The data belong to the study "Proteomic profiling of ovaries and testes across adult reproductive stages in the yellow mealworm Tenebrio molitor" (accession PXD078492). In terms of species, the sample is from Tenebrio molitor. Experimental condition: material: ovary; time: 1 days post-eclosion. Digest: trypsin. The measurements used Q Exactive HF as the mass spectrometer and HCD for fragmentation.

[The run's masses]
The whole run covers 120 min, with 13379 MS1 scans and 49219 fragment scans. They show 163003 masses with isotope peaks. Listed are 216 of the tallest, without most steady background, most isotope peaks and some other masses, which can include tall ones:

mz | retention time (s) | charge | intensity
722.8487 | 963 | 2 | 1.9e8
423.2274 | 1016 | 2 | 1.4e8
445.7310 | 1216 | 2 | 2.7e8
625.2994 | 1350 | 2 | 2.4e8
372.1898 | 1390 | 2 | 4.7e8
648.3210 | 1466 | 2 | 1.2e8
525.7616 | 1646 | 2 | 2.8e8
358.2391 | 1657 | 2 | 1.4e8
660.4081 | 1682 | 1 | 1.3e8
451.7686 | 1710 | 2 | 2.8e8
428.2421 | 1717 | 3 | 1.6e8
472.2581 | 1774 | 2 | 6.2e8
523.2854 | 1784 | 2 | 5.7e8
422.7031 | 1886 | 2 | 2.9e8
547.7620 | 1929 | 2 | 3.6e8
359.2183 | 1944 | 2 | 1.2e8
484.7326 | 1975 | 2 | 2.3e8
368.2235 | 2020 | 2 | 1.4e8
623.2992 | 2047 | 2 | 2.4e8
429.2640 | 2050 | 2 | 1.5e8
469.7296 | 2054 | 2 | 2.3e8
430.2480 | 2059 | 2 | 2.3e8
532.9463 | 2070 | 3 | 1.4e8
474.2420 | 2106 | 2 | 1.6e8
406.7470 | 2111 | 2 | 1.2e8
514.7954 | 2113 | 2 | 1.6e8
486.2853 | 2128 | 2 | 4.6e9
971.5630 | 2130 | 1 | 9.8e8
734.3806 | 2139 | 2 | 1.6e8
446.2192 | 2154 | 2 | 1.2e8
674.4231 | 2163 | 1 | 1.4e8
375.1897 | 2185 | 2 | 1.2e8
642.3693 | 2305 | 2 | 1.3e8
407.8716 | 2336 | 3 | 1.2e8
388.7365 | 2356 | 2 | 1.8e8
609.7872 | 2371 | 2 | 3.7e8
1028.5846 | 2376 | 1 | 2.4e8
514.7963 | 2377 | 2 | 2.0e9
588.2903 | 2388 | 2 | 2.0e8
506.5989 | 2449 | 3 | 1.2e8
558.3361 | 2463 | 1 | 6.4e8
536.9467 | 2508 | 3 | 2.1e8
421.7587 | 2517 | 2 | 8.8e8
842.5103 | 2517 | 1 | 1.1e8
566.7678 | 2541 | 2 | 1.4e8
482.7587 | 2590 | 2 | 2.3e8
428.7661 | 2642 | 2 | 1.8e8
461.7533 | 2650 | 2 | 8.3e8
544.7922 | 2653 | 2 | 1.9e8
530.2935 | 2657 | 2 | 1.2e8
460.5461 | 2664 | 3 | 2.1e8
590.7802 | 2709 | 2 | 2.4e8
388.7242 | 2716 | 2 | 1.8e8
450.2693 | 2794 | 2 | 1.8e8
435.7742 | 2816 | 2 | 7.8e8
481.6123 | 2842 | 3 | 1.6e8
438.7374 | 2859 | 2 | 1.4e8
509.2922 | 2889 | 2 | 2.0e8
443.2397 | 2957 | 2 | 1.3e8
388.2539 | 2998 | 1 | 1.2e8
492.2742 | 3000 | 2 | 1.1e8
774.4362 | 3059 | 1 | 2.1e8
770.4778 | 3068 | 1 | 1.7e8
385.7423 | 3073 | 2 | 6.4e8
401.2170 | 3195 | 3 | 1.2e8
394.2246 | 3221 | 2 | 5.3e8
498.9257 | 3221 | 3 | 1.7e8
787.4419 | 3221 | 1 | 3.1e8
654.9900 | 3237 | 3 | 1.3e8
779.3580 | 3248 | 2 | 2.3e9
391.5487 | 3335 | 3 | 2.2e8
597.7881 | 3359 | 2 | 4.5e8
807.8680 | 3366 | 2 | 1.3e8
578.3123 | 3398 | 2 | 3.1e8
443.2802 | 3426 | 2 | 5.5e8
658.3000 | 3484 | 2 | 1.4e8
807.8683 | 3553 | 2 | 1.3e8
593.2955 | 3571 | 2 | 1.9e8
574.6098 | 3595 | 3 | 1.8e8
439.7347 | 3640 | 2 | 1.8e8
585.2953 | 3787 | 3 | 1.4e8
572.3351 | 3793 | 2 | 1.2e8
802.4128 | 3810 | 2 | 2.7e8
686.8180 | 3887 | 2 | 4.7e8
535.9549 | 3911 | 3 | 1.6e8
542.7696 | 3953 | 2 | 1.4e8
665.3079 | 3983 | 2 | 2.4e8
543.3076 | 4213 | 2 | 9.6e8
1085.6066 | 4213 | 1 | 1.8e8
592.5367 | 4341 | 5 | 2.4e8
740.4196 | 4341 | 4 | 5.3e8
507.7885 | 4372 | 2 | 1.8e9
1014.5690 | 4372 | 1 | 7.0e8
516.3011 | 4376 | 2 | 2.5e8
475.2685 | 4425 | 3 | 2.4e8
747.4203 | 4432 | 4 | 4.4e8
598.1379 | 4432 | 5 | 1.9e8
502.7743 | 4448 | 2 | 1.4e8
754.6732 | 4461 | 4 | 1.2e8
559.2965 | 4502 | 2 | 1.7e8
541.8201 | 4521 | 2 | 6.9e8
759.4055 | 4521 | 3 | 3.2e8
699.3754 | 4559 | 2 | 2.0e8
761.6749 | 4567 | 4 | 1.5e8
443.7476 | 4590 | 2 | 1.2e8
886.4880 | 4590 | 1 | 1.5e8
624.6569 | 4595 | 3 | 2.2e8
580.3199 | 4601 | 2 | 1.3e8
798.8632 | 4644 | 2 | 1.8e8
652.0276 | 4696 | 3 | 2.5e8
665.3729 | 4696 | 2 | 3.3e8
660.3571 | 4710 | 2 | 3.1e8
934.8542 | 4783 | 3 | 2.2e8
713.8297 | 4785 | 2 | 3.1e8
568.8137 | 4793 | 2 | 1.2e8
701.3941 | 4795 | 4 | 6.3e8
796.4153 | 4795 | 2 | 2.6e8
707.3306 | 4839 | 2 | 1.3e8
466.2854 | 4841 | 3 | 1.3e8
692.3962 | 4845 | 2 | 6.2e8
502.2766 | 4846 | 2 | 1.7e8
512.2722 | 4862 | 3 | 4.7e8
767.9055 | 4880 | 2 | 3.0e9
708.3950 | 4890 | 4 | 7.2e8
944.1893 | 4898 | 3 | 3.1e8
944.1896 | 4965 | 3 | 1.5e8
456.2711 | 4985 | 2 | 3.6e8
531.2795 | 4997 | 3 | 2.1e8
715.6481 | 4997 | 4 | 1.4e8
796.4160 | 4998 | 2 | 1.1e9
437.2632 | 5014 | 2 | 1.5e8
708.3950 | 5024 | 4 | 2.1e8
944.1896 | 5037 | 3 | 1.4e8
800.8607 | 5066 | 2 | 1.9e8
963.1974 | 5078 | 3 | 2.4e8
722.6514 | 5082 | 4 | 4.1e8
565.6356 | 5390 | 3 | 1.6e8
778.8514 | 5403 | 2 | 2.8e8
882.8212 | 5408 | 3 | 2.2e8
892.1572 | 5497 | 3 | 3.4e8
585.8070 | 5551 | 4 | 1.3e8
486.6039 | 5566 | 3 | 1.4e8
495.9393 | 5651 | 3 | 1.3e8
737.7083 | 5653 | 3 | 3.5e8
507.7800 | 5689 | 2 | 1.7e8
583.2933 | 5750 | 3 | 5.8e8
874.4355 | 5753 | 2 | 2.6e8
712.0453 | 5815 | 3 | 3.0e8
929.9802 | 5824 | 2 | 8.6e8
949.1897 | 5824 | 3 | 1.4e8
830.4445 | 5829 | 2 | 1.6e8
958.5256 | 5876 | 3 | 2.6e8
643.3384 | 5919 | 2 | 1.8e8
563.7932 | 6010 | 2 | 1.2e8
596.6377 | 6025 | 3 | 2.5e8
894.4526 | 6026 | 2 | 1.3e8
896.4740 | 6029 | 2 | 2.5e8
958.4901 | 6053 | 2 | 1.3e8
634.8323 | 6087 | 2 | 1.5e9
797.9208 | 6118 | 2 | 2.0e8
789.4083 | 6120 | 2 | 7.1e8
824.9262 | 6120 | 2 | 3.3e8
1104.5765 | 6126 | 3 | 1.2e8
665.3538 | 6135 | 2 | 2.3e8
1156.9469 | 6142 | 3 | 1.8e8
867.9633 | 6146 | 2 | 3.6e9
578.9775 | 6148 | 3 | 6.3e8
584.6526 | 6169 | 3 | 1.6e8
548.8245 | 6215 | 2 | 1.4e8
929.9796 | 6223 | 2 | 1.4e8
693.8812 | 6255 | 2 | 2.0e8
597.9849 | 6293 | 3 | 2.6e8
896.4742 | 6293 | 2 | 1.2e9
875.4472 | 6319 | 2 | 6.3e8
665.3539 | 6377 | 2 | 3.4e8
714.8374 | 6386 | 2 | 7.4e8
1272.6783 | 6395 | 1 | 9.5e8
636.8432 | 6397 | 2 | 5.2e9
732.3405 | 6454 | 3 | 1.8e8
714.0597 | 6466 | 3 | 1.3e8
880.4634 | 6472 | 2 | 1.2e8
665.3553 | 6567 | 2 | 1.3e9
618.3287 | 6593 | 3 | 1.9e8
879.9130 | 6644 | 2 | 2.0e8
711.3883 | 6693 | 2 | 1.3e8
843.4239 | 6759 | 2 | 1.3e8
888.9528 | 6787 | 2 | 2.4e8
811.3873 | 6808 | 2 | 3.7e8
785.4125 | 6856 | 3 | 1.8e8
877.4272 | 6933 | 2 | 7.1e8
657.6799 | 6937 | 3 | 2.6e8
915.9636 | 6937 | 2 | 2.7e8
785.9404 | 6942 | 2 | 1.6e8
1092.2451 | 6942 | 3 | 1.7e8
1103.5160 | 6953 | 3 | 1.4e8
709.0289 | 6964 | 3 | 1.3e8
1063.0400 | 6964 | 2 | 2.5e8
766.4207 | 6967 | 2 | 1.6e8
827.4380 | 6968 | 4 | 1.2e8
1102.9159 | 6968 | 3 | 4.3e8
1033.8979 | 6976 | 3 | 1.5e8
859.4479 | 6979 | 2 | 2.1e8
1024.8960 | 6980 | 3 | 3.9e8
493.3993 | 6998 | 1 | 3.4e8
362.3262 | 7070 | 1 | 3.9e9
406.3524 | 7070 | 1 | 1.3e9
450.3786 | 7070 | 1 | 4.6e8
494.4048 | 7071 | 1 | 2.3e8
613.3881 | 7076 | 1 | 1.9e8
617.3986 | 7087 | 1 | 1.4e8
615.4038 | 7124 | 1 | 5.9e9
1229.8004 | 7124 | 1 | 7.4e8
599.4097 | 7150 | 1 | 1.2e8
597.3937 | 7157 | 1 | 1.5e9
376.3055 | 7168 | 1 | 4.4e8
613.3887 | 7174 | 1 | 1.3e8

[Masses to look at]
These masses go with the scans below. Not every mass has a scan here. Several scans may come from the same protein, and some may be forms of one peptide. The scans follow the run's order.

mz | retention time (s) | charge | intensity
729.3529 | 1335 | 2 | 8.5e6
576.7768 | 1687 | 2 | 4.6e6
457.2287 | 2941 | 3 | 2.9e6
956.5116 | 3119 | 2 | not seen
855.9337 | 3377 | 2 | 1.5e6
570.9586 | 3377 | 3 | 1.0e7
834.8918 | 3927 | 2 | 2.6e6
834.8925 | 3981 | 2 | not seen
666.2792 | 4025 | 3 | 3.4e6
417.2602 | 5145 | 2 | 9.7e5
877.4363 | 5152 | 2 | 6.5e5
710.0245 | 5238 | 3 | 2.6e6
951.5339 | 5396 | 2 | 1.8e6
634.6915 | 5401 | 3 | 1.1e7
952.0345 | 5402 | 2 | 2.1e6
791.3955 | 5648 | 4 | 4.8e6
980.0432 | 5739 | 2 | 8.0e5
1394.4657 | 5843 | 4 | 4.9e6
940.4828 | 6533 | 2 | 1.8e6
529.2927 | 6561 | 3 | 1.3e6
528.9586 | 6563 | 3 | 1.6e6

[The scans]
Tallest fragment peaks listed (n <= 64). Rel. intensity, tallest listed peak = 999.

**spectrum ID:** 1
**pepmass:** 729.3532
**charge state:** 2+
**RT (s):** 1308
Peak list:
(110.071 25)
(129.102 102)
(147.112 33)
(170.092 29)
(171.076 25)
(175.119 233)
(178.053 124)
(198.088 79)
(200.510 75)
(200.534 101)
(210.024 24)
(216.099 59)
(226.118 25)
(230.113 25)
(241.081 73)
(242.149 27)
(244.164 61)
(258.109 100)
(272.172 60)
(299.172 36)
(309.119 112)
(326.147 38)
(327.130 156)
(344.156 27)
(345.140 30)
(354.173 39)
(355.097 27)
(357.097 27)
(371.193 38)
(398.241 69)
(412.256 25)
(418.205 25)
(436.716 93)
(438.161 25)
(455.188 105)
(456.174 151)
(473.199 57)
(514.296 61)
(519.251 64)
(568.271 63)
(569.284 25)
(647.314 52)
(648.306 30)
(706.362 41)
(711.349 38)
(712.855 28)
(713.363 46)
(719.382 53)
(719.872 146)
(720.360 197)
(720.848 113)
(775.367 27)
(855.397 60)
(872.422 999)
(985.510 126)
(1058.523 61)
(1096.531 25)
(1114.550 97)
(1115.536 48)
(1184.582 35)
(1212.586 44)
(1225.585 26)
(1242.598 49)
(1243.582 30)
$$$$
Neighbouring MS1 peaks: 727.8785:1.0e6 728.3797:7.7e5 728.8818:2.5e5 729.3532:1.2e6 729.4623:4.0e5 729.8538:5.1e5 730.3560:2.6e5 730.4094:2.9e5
Identified fragments: nothing assigned
Peptide call: no reliable match

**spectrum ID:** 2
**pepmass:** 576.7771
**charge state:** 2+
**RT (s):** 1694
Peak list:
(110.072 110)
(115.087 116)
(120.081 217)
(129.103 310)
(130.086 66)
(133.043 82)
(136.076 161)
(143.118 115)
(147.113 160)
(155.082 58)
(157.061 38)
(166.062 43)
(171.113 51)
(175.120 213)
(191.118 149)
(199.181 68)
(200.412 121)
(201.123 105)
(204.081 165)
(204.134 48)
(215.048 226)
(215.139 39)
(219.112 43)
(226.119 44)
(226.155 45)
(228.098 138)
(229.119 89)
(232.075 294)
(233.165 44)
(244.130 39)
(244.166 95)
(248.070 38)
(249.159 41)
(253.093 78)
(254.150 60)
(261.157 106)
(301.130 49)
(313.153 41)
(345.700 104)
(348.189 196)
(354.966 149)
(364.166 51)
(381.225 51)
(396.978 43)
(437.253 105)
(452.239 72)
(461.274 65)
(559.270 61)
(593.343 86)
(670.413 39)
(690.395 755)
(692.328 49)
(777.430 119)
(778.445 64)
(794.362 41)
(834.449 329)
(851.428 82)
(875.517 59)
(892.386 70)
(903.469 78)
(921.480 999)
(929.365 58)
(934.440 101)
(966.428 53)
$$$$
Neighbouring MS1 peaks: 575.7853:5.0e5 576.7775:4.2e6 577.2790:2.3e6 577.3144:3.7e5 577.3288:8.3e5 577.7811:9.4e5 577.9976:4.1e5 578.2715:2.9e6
Identified fragments: {"imm. C(cam)": 133.043, "imm. Y": 136.076, "PG internal": 155.082, "y1": 175.120, "a2": 204.081, "b2": 232.075, "C(cam)S internal": 248.070, "PGV internal": 254.150, "y6++": 345.700, "y3": 437.253, "y9-H2O++": 452.239, "y5": 593.343, "y6": 690.395, "y7": 777.430, "y8": 834.449, "y9-H2O": 903.469, "y9": 921.480}
Peptide call: AC(cam)SGSPGVYVR
How sure: 99%

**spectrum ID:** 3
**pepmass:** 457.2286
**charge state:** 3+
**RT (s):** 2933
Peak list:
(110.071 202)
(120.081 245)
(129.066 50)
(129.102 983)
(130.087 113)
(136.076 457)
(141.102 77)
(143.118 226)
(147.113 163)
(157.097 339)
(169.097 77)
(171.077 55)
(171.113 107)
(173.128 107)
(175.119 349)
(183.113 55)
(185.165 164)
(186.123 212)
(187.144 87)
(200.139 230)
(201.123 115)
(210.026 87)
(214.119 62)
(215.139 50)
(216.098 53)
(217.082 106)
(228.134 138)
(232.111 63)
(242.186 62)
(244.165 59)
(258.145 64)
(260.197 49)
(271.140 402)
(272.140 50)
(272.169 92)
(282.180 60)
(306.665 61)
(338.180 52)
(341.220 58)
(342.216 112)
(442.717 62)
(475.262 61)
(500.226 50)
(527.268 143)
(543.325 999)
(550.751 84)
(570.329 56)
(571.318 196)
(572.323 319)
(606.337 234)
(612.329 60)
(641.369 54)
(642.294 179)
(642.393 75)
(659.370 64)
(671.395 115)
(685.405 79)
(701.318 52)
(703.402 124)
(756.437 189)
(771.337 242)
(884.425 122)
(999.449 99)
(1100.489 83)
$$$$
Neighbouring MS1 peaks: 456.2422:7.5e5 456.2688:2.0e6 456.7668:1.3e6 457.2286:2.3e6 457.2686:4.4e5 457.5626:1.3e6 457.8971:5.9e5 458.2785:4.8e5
Identified fragments: {"imm. H": 110.071, "a2": 143.118, "b2": 171.113, "y1": 175.119, "a3": 242.186, "GVT internal": 258.145, "y7++": 442.717, "y8++": 500.226, "y4": 527.268, "y9++": 550.751, "y5": 642.294, "y6": 771.337, "y7": 884.425, "y8": 999.449, "y9": 1100.489}
Peptide call: IGVTDLEDTNHR
How sure: 99%
Looks chimeric with: GVNVPALSR (2+, m/z 456.77): b2 157.097, b3 271.140, y5 543.325, y6 642.393, y7 756.437

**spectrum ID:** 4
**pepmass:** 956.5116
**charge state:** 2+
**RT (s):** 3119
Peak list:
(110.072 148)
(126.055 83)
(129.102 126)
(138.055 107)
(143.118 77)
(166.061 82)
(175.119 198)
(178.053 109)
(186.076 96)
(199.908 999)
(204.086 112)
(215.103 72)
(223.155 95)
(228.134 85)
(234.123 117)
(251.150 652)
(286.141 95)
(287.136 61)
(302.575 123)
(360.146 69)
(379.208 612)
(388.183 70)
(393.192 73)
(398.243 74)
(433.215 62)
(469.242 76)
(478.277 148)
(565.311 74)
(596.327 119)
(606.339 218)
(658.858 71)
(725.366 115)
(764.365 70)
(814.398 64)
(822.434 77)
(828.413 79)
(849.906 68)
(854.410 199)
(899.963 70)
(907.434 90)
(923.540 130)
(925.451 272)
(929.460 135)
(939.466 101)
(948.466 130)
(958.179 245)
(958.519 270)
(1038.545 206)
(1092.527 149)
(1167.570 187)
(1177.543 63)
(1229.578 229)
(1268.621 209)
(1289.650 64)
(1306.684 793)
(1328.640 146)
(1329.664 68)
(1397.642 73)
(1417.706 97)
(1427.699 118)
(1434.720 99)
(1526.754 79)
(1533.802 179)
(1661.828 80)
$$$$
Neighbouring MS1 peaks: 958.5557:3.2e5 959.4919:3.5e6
Identified fragments: {"imm. H": 110.072, "y1": 175.119, "a2": 223.155, "b2": 251.150, "GDI internal": 286.141, "b3": 379.208, "b4": 478.277, "b5": 606.339, "b13-NH3++": 725.366, "y15-H2O++": 822.434, "y16++": 899.963, "y8": 923.540, "y12-NH3": 1289.650, "y12": 1306.684, "y13-NH3": 1417.706, "y14": 1533.802}
Peptide call: LHQVQPNGDINLHTGIR
How sure: 90%

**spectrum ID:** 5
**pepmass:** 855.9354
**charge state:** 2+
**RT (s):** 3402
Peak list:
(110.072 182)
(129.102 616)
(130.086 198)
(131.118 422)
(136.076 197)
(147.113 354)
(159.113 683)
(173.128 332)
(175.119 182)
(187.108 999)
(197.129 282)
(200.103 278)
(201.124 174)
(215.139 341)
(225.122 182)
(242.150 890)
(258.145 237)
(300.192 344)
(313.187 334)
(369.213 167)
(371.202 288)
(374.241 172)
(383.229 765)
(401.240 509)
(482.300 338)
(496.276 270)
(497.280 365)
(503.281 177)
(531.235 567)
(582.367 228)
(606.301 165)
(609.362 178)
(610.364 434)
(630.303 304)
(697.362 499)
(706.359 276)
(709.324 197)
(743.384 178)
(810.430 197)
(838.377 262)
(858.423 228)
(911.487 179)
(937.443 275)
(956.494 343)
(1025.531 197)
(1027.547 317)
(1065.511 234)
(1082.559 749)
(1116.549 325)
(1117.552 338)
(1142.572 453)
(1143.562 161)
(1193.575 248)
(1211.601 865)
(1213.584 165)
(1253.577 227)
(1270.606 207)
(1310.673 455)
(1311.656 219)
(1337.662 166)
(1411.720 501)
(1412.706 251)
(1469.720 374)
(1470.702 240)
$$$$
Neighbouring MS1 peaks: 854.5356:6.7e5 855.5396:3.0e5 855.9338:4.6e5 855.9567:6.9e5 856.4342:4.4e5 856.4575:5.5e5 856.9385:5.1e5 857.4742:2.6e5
Identified fragments: {"imm. H": 110.072, "y1-H2O": 129.102, "y1-NH3": 130.086, "y1": 147.113, "b2-NH3": 225.122, "b2": 242.150, "b3": 313.187, "y3": 371.202, "y4": 531.235, "y5": 630.303, "y6": 743.384, "y8": 956.494, "y9": 1027.547, "y10": 1142.572, "y11-NH3": 1253.577, "y11": 1270.606, "y13": 1469.720}
Peptide call: LQAQQDAVNLVC(cam)HSK
How sure: 99%

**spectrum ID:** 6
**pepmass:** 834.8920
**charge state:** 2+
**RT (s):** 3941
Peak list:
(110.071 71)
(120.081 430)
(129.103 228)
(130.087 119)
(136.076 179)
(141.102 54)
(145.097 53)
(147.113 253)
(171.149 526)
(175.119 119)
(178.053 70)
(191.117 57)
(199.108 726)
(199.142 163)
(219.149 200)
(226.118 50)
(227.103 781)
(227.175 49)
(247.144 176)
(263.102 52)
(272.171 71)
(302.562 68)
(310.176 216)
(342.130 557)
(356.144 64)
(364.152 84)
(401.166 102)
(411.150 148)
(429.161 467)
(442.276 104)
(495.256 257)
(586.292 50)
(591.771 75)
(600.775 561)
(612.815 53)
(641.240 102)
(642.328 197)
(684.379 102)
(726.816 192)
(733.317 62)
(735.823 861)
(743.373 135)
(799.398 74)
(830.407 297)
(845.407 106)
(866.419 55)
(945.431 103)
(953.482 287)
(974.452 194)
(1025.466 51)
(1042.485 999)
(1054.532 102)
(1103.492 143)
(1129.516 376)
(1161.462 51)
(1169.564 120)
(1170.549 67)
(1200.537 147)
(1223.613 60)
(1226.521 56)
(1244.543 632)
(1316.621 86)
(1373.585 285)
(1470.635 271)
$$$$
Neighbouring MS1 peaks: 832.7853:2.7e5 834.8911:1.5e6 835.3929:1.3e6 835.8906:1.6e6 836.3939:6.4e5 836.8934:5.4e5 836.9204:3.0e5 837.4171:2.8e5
Identified fragments: {"imm. F": 120.081, "y1-H2O": 129.103, "y1-NH3": 130.087, "imm. Y": 136.076, "y1": 147.113, "a2": 171.149, "PE-CO internal": 199.108, "b2": 199.142, "PE internal": 227.103, "y2": 310.176, "PED internal": 342.130, "PDST internal": 401.166, "PEDS internal": 429.161, "y4": 495.256, "PEDSPD internal": 641.240, "y5": 642.328, "y13-H2O++": 726.816, "y13++": 735.823, "y6": 743.373, "y7": 830.407, "y8": 945.431, "y9-NH3": 1025.466, "y9": 1042.485, "y10": 1129.516, "y11-H2O": 1226.521, "y11": 1244.543, "y12": 1373.585, "y13": 1470.635}
Peptide call: VVPEDSPDSTFGQYK
How sure: 99%

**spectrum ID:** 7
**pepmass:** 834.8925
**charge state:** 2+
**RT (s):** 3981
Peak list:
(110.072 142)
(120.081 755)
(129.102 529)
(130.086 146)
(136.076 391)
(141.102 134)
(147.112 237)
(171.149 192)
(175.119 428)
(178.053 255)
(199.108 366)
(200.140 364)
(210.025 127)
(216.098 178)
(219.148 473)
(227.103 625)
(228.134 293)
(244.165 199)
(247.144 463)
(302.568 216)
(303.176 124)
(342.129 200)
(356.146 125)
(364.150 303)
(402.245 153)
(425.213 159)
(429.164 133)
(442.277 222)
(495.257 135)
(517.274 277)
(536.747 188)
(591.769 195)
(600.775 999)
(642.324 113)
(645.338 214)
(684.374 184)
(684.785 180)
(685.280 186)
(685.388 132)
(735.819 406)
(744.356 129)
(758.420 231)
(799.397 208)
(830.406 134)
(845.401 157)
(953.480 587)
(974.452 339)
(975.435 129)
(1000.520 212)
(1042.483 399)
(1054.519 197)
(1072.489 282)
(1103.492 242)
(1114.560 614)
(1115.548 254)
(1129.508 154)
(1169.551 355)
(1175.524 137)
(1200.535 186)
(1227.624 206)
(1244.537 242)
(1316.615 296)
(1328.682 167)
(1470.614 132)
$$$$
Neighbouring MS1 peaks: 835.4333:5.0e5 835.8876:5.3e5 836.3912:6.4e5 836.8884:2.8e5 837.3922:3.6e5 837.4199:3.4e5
Same precursor as scan 6. Recurring here: that scan's y4, y5, y7, y9, y10, y11, y13 and y13++.
Identified fragments: {"imm. F": 120.081, "y1-H2O": 129.102, "y1-NH3": 130.086, "imm. Y": 136.076, "y1": 147.112, "a2": 171.149, "PED internal": 342.129, "PEDS internal": 429.164, "y4": 495.257, "y5": 642.324, "y13++": 735.819, "y7": 830.406, "y9": 1042.483, "y10": 1129.508, "y11": 1244.537, "y13": 1470.614}
Peptide call: VVPEDSPDSTFGQYK
How sure: 99%

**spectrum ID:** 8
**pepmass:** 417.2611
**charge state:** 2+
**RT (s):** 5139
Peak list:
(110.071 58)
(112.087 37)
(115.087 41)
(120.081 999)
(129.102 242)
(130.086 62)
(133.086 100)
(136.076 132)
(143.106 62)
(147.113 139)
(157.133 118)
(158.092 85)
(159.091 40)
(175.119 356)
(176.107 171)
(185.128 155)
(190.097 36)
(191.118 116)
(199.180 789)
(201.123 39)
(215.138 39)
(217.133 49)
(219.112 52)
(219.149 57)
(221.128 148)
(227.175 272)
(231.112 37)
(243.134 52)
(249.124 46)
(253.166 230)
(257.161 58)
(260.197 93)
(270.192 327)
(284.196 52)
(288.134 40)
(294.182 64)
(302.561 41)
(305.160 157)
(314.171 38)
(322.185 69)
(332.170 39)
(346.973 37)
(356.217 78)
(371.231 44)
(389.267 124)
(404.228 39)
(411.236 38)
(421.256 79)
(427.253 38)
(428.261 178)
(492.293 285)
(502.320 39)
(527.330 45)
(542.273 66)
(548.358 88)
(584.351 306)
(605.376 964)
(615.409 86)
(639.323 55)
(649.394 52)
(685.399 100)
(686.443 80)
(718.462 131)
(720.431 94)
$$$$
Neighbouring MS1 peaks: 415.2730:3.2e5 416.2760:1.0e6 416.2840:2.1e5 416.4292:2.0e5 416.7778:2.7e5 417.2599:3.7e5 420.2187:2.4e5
Identified fragments: {"imm. F": 120.081, "y1-H2O": 129.102, "y1-NH3": 130.086, "y1": 147.113, "a2": 157.133, "b2": 185.128, "y2": 294.182, "b4": 427.253, "y5": 649.394, "y6": 720.431}
Peptide call: IALELFK
How sure: 75%
Lower-ranked matches: FALLEIK (15%)

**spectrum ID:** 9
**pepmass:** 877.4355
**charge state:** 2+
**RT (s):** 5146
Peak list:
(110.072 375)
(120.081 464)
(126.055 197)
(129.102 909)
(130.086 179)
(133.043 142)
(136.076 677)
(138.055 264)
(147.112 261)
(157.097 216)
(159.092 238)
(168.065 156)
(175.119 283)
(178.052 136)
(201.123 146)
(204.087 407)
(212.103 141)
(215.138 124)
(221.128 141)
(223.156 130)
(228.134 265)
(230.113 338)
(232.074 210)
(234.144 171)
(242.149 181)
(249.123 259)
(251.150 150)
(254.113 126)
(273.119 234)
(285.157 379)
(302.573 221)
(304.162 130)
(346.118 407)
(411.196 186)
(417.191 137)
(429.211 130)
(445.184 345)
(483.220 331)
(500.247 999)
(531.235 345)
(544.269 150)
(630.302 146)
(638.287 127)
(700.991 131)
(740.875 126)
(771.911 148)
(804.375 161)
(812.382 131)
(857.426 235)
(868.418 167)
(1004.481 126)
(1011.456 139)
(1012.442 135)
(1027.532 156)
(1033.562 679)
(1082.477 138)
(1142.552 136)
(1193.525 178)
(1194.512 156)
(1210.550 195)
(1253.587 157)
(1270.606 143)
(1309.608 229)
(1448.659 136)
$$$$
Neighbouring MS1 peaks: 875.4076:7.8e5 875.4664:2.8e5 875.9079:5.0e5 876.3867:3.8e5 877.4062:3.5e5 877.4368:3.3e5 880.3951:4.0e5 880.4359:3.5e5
Against scan 5, this peptide measures about 43.00 Da heavier. Shared peaks include scan 5's y1, y4, y5, y9, y10 and y11. Moved by the same mass: that scan's b2 to 285.157.
Identified fragments: {"imm. H": 110.072, "a1": 129.102, "y1-NH3": 130.086, "imm. C(cam)": 133.043, "y1": 147.112, "b1": 157.097, "y2": 234.144, "b2": 285.157, "y7++": 429.211, "y4": 531.235, "y5": 630.302, "b14++": 804.375, "y7": 857.426, "precursor-H2O++": 868.418, "y9": 1027.532, "y10": 1142.552, "y11-NH3": 1253.587, "y11": 1270.606}
Peptide call: (carb)-LQAQQDAVNLVC(cam)HSK
How sure: 90%

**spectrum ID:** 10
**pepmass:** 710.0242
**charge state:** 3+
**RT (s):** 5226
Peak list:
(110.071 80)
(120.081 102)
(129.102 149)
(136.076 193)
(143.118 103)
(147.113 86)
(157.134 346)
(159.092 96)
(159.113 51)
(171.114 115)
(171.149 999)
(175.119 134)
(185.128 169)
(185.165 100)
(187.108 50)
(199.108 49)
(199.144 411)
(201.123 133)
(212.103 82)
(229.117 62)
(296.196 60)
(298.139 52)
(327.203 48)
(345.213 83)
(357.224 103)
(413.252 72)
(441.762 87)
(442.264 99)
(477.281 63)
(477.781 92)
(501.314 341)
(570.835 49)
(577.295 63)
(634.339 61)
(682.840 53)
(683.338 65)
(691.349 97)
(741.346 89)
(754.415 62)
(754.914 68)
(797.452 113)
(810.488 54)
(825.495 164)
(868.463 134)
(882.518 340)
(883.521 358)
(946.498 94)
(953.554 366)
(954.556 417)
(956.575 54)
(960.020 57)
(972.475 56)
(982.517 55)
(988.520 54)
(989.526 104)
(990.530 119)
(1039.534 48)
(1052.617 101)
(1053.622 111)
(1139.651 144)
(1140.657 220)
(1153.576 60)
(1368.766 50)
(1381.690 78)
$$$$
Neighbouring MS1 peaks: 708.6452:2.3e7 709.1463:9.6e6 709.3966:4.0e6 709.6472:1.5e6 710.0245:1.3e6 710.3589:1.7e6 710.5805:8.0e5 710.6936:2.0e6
Identified fragments: {"imm. H": 110.071, "y1-H2O": 129.102, "y1": 147.113, "a2": 157.134, "imm. W": 159.092, "b2": 185.128, "y10": 946.498, "y19++": 972.475}
Peptide call: AIATGWGHTTWGGSGSNNLLK
How sure: 35%

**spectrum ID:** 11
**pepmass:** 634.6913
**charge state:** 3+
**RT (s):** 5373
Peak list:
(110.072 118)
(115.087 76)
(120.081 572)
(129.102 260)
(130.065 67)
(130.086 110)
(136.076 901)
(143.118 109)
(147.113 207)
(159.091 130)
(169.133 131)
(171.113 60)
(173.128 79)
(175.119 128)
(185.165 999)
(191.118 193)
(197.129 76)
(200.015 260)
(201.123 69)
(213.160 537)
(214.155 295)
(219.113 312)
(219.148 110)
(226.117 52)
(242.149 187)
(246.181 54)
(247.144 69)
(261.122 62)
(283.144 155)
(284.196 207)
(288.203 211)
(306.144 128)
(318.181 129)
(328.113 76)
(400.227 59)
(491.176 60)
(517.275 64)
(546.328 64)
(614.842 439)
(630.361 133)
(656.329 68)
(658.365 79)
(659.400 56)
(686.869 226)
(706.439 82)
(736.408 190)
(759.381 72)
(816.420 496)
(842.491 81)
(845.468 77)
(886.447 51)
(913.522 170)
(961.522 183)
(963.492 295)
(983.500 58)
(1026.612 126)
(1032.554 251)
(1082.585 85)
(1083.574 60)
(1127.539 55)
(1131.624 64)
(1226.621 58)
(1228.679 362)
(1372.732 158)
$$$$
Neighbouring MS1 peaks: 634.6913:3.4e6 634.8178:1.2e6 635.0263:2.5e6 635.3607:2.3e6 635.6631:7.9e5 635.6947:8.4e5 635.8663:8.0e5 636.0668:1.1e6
Identified fragments: {"imm. F": 120.081, "y1-H2O": 129.102, "y1-NH3": 130.086, "VA-CO internal": 143.118, "y1": 147.113, "PV-CO internal": 169.133, "VA internal": 171.113, "a2": 185.165, "AF-CO internal": 191.118, "PV internal": 197.129, "b2": 213.160, "AF internal": 219.113, "FV-CO internal": 219.148, "y2": 246.181, "FV internal": 247.144, "b3": 284.196, "VAF internal": 318.181, "y11++": 614.842, "y12++": 658.365, "y13++": 686.869, "y14++": 736.408, "y8": 961.522, "y9": 1032.554, "y10": 1131.624, "y11": 1228.679, "y13": 1372.732}
Peptide call: IVAFVGSPVASEEKELVK
How sure: 99%

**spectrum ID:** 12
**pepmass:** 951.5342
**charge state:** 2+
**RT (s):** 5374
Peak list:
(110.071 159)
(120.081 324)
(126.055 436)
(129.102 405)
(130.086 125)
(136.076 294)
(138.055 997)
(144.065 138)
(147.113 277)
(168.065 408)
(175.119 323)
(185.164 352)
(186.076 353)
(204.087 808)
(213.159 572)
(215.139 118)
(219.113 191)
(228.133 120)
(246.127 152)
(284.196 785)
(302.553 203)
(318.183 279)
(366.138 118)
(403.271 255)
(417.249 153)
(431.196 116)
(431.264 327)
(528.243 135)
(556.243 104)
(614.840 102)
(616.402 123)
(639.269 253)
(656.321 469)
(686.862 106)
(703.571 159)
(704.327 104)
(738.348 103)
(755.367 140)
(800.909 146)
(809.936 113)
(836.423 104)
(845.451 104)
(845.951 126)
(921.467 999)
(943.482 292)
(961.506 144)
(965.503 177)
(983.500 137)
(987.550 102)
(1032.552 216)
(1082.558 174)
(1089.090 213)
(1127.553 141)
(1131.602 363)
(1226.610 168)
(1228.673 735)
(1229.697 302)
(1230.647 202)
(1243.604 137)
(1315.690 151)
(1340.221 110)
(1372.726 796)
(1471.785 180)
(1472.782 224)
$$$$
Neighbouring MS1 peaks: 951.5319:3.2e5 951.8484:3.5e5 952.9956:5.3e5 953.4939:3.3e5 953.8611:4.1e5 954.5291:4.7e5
Same neutral mass as scan 11, in a different charge state and at about the same time. Recurring here: scan 11's b3, y1, y8, y9, y11, y11++, y13 and y13++.
Identified fragments: {"imm. F": 120.081, "y1-H2O": 129.102, "y1-NH3": 130.086, "y1": 147.113, "a2": 185.164, "b2": 213.159, "b3": 284.196, "a4": 403.271, "VAFV internal": 417.249, "b4": 431.264, "y11++": 614.840, "y5": 616.402, "y13++": 686.862, "y15++": 809.936, "y16++": 845.451, "y16++ isotope": 845.951, "y8": 961.506, "y9": 1032.552, "y11": 1228.673, "y12": 1315.690, "y13": 1372.726, "y14": 1471.785, "y14 isotope": 1472.782}
Peptide call: IVAFVGSPVASEEKELVK
How sure: 99%

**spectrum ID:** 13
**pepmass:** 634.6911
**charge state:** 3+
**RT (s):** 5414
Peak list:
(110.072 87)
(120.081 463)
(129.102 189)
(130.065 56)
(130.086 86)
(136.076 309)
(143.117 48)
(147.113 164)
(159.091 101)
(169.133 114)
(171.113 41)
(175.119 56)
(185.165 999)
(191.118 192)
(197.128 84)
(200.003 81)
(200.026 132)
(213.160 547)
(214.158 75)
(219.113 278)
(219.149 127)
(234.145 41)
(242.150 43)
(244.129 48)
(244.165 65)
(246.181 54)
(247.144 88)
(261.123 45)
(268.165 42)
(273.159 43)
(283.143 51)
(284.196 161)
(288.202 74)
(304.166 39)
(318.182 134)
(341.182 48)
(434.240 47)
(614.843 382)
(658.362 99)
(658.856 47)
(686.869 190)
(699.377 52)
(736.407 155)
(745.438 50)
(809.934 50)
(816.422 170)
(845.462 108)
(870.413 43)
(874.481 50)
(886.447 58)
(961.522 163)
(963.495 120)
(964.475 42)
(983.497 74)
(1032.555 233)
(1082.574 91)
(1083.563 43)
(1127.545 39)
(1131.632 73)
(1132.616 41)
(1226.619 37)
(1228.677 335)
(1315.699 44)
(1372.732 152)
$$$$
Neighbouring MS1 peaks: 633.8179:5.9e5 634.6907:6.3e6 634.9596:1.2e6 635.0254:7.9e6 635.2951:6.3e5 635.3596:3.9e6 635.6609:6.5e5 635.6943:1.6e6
The same precursor as scan 11. Shared peaks include scan 11's y9, y10, y11, y11++, y12++, y13, y13++ and y14++.
Identified fragments: {"imm. F": 120.081, "y1-H2O": 129.102, "y1-NH3": 130.086, "VA-CO internal": 143.117, "y1": 147.113, "PV-CO internal": 169.133, "VA internal": 171.113, "a2": 185.165, "AF-CO internal": 191.118, "PV internal": 197.128, "b2": 213.160, "AF internal": 219.113, "FV-CO internal": 219.149, "VGS internal": 244.129, "y2": 246.181, "FV internal": 247.144, "PVA internal": 268.165, "b3": 284.196, "FVG internal": 304.166, "VAF internal": 318.182, "VGSP internal": 341.182, "y11++": 614.843, "y12++": 658.362, "y13++": 686.869, "b14-NH3++": 699.377, "y14++": 736.407, "y6": 745.438, "y15++": 809.934, "y16++": 845.462, "y7": 874.481, "y8": 961.522, "y9": 1032.555, "y10": 1131.632, "y11": 1228.677, "y12": 1315.699, "y13": 1372.732}
Peptide call: IVAFVGSPVASEEKELVK
How sure: 99%

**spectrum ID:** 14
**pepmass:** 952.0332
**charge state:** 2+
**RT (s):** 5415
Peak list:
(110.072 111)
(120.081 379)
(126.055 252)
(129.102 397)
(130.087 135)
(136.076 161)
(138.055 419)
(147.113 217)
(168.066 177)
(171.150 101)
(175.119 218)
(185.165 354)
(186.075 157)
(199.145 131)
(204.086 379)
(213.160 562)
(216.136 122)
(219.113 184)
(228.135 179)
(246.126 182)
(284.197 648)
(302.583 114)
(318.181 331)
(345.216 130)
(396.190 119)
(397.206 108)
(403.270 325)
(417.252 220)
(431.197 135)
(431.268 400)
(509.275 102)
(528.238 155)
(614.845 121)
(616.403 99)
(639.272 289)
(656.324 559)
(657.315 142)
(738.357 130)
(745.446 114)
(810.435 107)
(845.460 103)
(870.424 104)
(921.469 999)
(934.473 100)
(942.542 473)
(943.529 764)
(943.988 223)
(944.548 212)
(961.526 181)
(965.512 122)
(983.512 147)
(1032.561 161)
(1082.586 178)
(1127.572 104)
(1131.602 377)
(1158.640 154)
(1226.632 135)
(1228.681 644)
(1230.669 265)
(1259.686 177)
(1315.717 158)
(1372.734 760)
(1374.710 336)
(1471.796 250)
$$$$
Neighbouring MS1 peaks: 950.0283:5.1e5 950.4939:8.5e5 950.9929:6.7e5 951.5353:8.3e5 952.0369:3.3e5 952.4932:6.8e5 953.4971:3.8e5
Identified fragments: {"imm. F": 120.081, "y1-H2O": 129.102, "y1-NH3": 130.087, "y1": 147.113, "a2": 185.165, "b2": 213.160, "b3": 284.197, "VAF internal": 318.181, "a4": 403.270, "VAFV internal": 417.252, "b4": 431.268, "y11++": 614.845, "y5": 616.403, "y6": 745.446, "y16++": 845.460, "precursor-H2O++": 942.542, "y8": 961.526, "y9": 1032.561, "y11": 1228.681, "y12": 1315.717, "y13": 1372.734, "y14": 1471.796}
Peptide call: IVAFVGSPVASEEKELVK as its M+1 isotope
How sure: 99%

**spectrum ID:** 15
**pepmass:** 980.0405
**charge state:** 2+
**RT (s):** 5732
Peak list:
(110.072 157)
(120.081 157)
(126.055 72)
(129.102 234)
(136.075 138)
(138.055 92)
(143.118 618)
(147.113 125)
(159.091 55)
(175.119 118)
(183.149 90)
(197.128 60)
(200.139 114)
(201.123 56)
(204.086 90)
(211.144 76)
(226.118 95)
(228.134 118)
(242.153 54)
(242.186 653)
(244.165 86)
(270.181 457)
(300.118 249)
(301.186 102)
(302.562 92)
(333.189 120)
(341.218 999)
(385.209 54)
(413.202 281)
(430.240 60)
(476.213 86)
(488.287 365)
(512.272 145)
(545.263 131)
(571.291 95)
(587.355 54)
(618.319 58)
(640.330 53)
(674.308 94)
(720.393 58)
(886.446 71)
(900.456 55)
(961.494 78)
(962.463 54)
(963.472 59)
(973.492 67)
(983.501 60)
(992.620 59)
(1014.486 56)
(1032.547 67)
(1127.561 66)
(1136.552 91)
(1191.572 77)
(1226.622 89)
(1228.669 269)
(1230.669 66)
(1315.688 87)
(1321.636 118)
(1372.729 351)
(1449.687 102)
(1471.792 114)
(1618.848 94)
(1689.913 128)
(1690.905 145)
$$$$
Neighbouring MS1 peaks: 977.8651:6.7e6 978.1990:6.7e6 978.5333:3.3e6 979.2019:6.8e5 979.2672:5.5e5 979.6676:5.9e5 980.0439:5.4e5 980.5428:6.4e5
Compared with scan 12, the neutral mass is about 57.01 Da heavier. Recurring here: scan 12's y1, y9, y11, y12 and y13. Moved by the same mass: that scan's b3 to 341.218, b4 to 488.287.
Identified fragments: {"imm. F": 120.081, "y1-H2O": 129.102, "a1": 143.118, "y1": 147.113, "PV internal": 197.128, "a2": 242.186, "b2": 270.181, "b3": 341.218, "b4": 488.287, "b5": 587.355, "y9": 1032.547, "y11": 1228.669, "y12": 1315.688, "y13": 1372.729, "b14": 1471.792, "y15": 1618.848, "y16": 1689.913, "y16 isotope": 1690.905}
Peptide call: (cam)-IVAFVGSPVASEEKELVK
How sure: 70%

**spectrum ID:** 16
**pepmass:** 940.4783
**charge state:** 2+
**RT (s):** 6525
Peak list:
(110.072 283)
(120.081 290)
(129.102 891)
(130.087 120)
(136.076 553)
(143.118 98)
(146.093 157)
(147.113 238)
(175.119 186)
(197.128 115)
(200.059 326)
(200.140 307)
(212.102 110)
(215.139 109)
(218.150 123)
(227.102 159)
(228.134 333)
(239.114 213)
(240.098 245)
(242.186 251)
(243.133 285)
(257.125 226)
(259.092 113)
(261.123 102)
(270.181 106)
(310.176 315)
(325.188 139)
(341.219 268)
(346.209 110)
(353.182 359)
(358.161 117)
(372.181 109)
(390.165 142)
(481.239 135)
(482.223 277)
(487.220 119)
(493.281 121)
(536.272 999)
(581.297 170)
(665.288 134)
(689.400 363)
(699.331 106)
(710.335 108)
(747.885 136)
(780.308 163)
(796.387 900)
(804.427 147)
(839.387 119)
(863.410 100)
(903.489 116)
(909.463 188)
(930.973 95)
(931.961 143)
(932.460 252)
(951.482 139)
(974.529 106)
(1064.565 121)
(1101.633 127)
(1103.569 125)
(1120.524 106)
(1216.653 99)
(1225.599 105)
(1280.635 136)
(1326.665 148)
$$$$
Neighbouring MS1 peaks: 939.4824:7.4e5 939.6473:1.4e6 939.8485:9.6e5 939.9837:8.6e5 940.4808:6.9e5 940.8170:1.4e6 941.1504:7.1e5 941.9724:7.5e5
Identified fragments: {"y1-H2O": 129.102, "y1-NH3": 130.087, "imm. Y": 136.076, "y1": 147.113, "LE-CO internal": 215.139, "PE internal": 227.102, "b2-H2O": 239.114, "b2-NH3": 240.098, "LE internal": 243.133, "b2": 257.125, "EE internal": 259.092, "PY internal": 261.123, "y2": 310.176, "b3-NH3": 353.182, "EVE internal": 358.161, "YPE internal": 390.165, "b4-H2O": 481.239, "b4-NH3": 482.223, "PYPE internal": 487.220, "y4": 536.272, "b5-NH3": 581.297, "y5": 699.331, "b6-NH3": 710.335, "y6": 796.387, "y7": 909.463, "precursor-NH3++": 930.973, "b8-H2O": 951.482, "b9-H2O": 1064.565, "y10": 1280.635}
Peptide call: QQLEVEELIPYPEYK as its M+2 isotope
How sure: 90%

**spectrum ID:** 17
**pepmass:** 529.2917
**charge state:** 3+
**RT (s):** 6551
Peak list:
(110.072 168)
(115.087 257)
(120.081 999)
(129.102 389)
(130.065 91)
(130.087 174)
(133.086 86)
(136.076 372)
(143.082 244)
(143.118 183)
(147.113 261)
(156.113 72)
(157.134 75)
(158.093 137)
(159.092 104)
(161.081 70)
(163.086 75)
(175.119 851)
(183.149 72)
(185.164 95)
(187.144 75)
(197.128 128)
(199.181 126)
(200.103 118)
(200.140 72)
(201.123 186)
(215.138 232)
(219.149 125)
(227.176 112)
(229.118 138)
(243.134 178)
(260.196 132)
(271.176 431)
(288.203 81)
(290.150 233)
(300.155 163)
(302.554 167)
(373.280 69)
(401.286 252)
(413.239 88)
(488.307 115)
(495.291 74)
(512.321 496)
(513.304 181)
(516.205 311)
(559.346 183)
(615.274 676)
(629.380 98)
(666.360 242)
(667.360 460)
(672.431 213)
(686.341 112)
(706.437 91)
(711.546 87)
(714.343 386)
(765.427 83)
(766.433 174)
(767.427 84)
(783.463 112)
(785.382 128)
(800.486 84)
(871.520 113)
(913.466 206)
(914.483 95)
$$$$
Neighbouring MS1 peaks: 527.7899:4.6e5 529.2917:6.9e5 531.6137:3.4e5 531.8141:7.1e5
Identified fragments: {"y1-H2O": 129.102, "y1-NH3": 130.087, "y1": 147.113, "y3++": 187.144, "y2": 260.196, "LAD internal": 300.155, "y3": 373.280, "LADL internal": 413.239, "y4": 488.307, "b4": 516.205, "y5": 559.346, "b5": 615.274, "y6": 672.431, "b6": 714.343, "y7-NH3": 783.463, "b7": 785.382, "y7": 800.486, "y8": 871.520}
Peptide call: DRDEVVAQLADLIK as its M+1 isotope
How sure: 99%

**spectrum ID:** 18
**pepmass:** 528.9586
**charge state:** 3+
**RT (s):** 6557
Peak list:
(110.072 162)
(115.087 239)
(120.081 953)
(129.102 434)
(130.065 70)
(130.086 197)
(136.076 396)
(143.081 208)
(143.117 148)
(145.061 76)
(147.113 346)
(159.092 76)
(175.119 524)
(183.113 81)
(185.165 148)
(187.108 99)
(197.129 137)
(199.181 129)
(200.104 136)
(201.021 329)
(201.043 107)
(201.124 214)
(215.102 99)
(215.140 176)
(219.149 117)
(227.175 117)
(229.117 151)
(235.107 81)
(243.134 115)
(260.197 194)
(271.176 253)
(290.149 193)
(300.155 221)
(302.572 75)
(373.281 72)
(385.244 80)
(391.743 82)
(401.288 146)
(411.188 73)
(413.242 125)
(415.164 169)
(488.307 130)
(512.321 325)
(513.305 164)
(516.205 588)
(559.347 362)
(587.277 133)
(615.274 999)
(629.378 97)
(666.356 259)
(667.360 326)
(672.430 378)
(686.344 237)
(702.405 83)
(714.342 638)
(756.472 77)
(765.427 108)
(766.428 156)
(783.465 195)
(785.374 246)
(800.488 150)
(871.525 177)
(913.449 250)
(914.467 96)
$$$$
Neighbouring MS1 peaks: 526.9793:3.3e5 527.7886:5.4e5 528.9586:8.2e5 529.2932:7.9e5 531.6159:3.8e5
Identified fragments: {"y1-H2O": 129.102, "y1-NH3": 130.086, "y1": 147.113, "y2": 260.197, "LAD internal": 300.155, "y3": 373.281, "y7-H2O++": 391.743, "LADL internal": 413.242, "y4": 488.307, "b4": 516.205, "y5": 559.347, "a5": 587.277, "b5": 615.274, "y6": 672.430, "a6": 686.344, "b6": 714.342, "y7-NH3": 783.465, "b7": 785.374, "y7": 800.488, "y8": 871.525}
Peptide call: DRDEVVAQLADLIK
How sure: 99%

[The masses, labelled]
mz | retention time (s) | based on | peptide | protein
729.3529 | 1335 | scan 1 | unassigned | -
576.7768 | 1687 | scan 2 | AC(cam)SGSPGVYVR | 41 kDa zymogen (B1B5K0)
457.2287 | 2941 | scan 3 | IGVTDLEDTNHR | 41 kDa zymogen (B1B5K0)
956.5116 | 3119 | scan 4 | LHQVQPNGDINLHTGIR | 26S proteasome non-ATPase regulatory subunit 4 (A0A8J6HAT8)
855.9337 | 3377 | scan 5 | LQAQQDAVNLVC(cam)HSK | 26S proteasome non-ATPase regulatory subunit 4 (A0A8J6HAT8)
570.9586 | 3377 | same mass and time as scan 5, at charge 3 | LQAQQDAVNLVC(cam)HSK | 26S proteasome non-ATPase regulatory subunit 4 (A0A8J6HAT8)
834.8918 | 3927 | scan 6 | VVPEDSPDSTFGQYK | Glucosamine/galactosamine-6-phosphate isomerase domain-containing protein (A0A8J6HEC5)
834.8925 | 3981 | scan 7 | VVPEDSPDSTFGQYK | Glucosamine/galactosamine-6-phosphate isomerase domain-containing protein (A0A8J6HEC5)
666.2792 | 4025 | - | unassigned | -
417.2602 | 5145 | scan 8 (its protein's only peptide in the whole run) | IALELFK (uncertain) | Mitochondrial glutamate carrier 2 (A0A8J6HFL7), if the peptide is right (rests on one peptide)
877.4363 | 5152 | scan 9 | (carb)-LQAQQDAVNLVC(cam)HSK | 26S proteasome non-ATPase regulatory subunit 4 (A0A8J6HAT8)
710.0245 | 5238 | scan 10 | AIATGWGHTTWGGSGSNNLLK (only a guess) | 41 kDa zymogen (B1B5K0), if the peptide is right
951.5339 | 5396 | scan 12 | IVAFVGSPVASEEKELVK | 26S proteasome non-ATPase regulatory subunit 4 (A0A8J6HAT8)
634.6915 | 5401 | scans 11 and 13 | IVAFVGSPVASEEKELVK | 26S proteasome non-ATPase regulatory subunit 4 (A0A8J6HAT8)
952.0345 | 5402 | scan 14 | IVAFVGSPVASEEKELVK as its M+1 isotope | 26S proteasome non-ATPase regulatory subunit 4 (A0A8J6HAT8)
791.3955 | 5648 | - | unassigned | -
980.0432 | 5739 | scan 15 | (cam)-IVAFVGSPVASEEKELVK (uncertain) | 26S proteasome non-ATPase regulatory subunit 4 (A0A8J6HAT8), if the peptide is right
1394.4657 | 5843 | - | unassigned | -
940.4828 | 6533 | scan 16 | QQLEVEELIPYPEYK as its M+2 isotope | 41 kDa zymogen (B1B5K0)
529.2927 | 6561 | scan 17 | DRDEVVAQLADLIK as its M+1 isotope | Glucosamine/galactosamine-6-phosphate isomerase domain-containing protein (A0A8J6HEC5)
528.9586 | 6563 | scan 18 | DRDEVVAQLADLIK | Glucosamine/galactosamine-6-phosphate isomerase domain-containing protein (A0A8J6HEC5)

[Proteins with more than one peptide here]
- Scans 2, 3 and 16: 3 peptides of 41 kDa zymogen (B1B5K0). These scans cover residues 185-211 and 347-357 of its 374 residues. Scan 10 may belong here too.
- Scans 4, 5, 9, 11, 12, 13 and 14: 3 peptides of 26S proteasome non-ATPase regulatory subunit 4 (GEV33_011546, A0A8J6HAT8). These scans cover residues 20-34, 68-84 and 102-119 of its 370 residues. Scan 15 may belong here too.
- Scans 6, 7, 17 and 18: 2 peptides of Glucosamine/galactosamine-6-phosphate isomerase domain-containing protein (GEV33_009957, A0A8J6HEC5). These scans cover residues 174-187 and 236-250 of its 279 residues.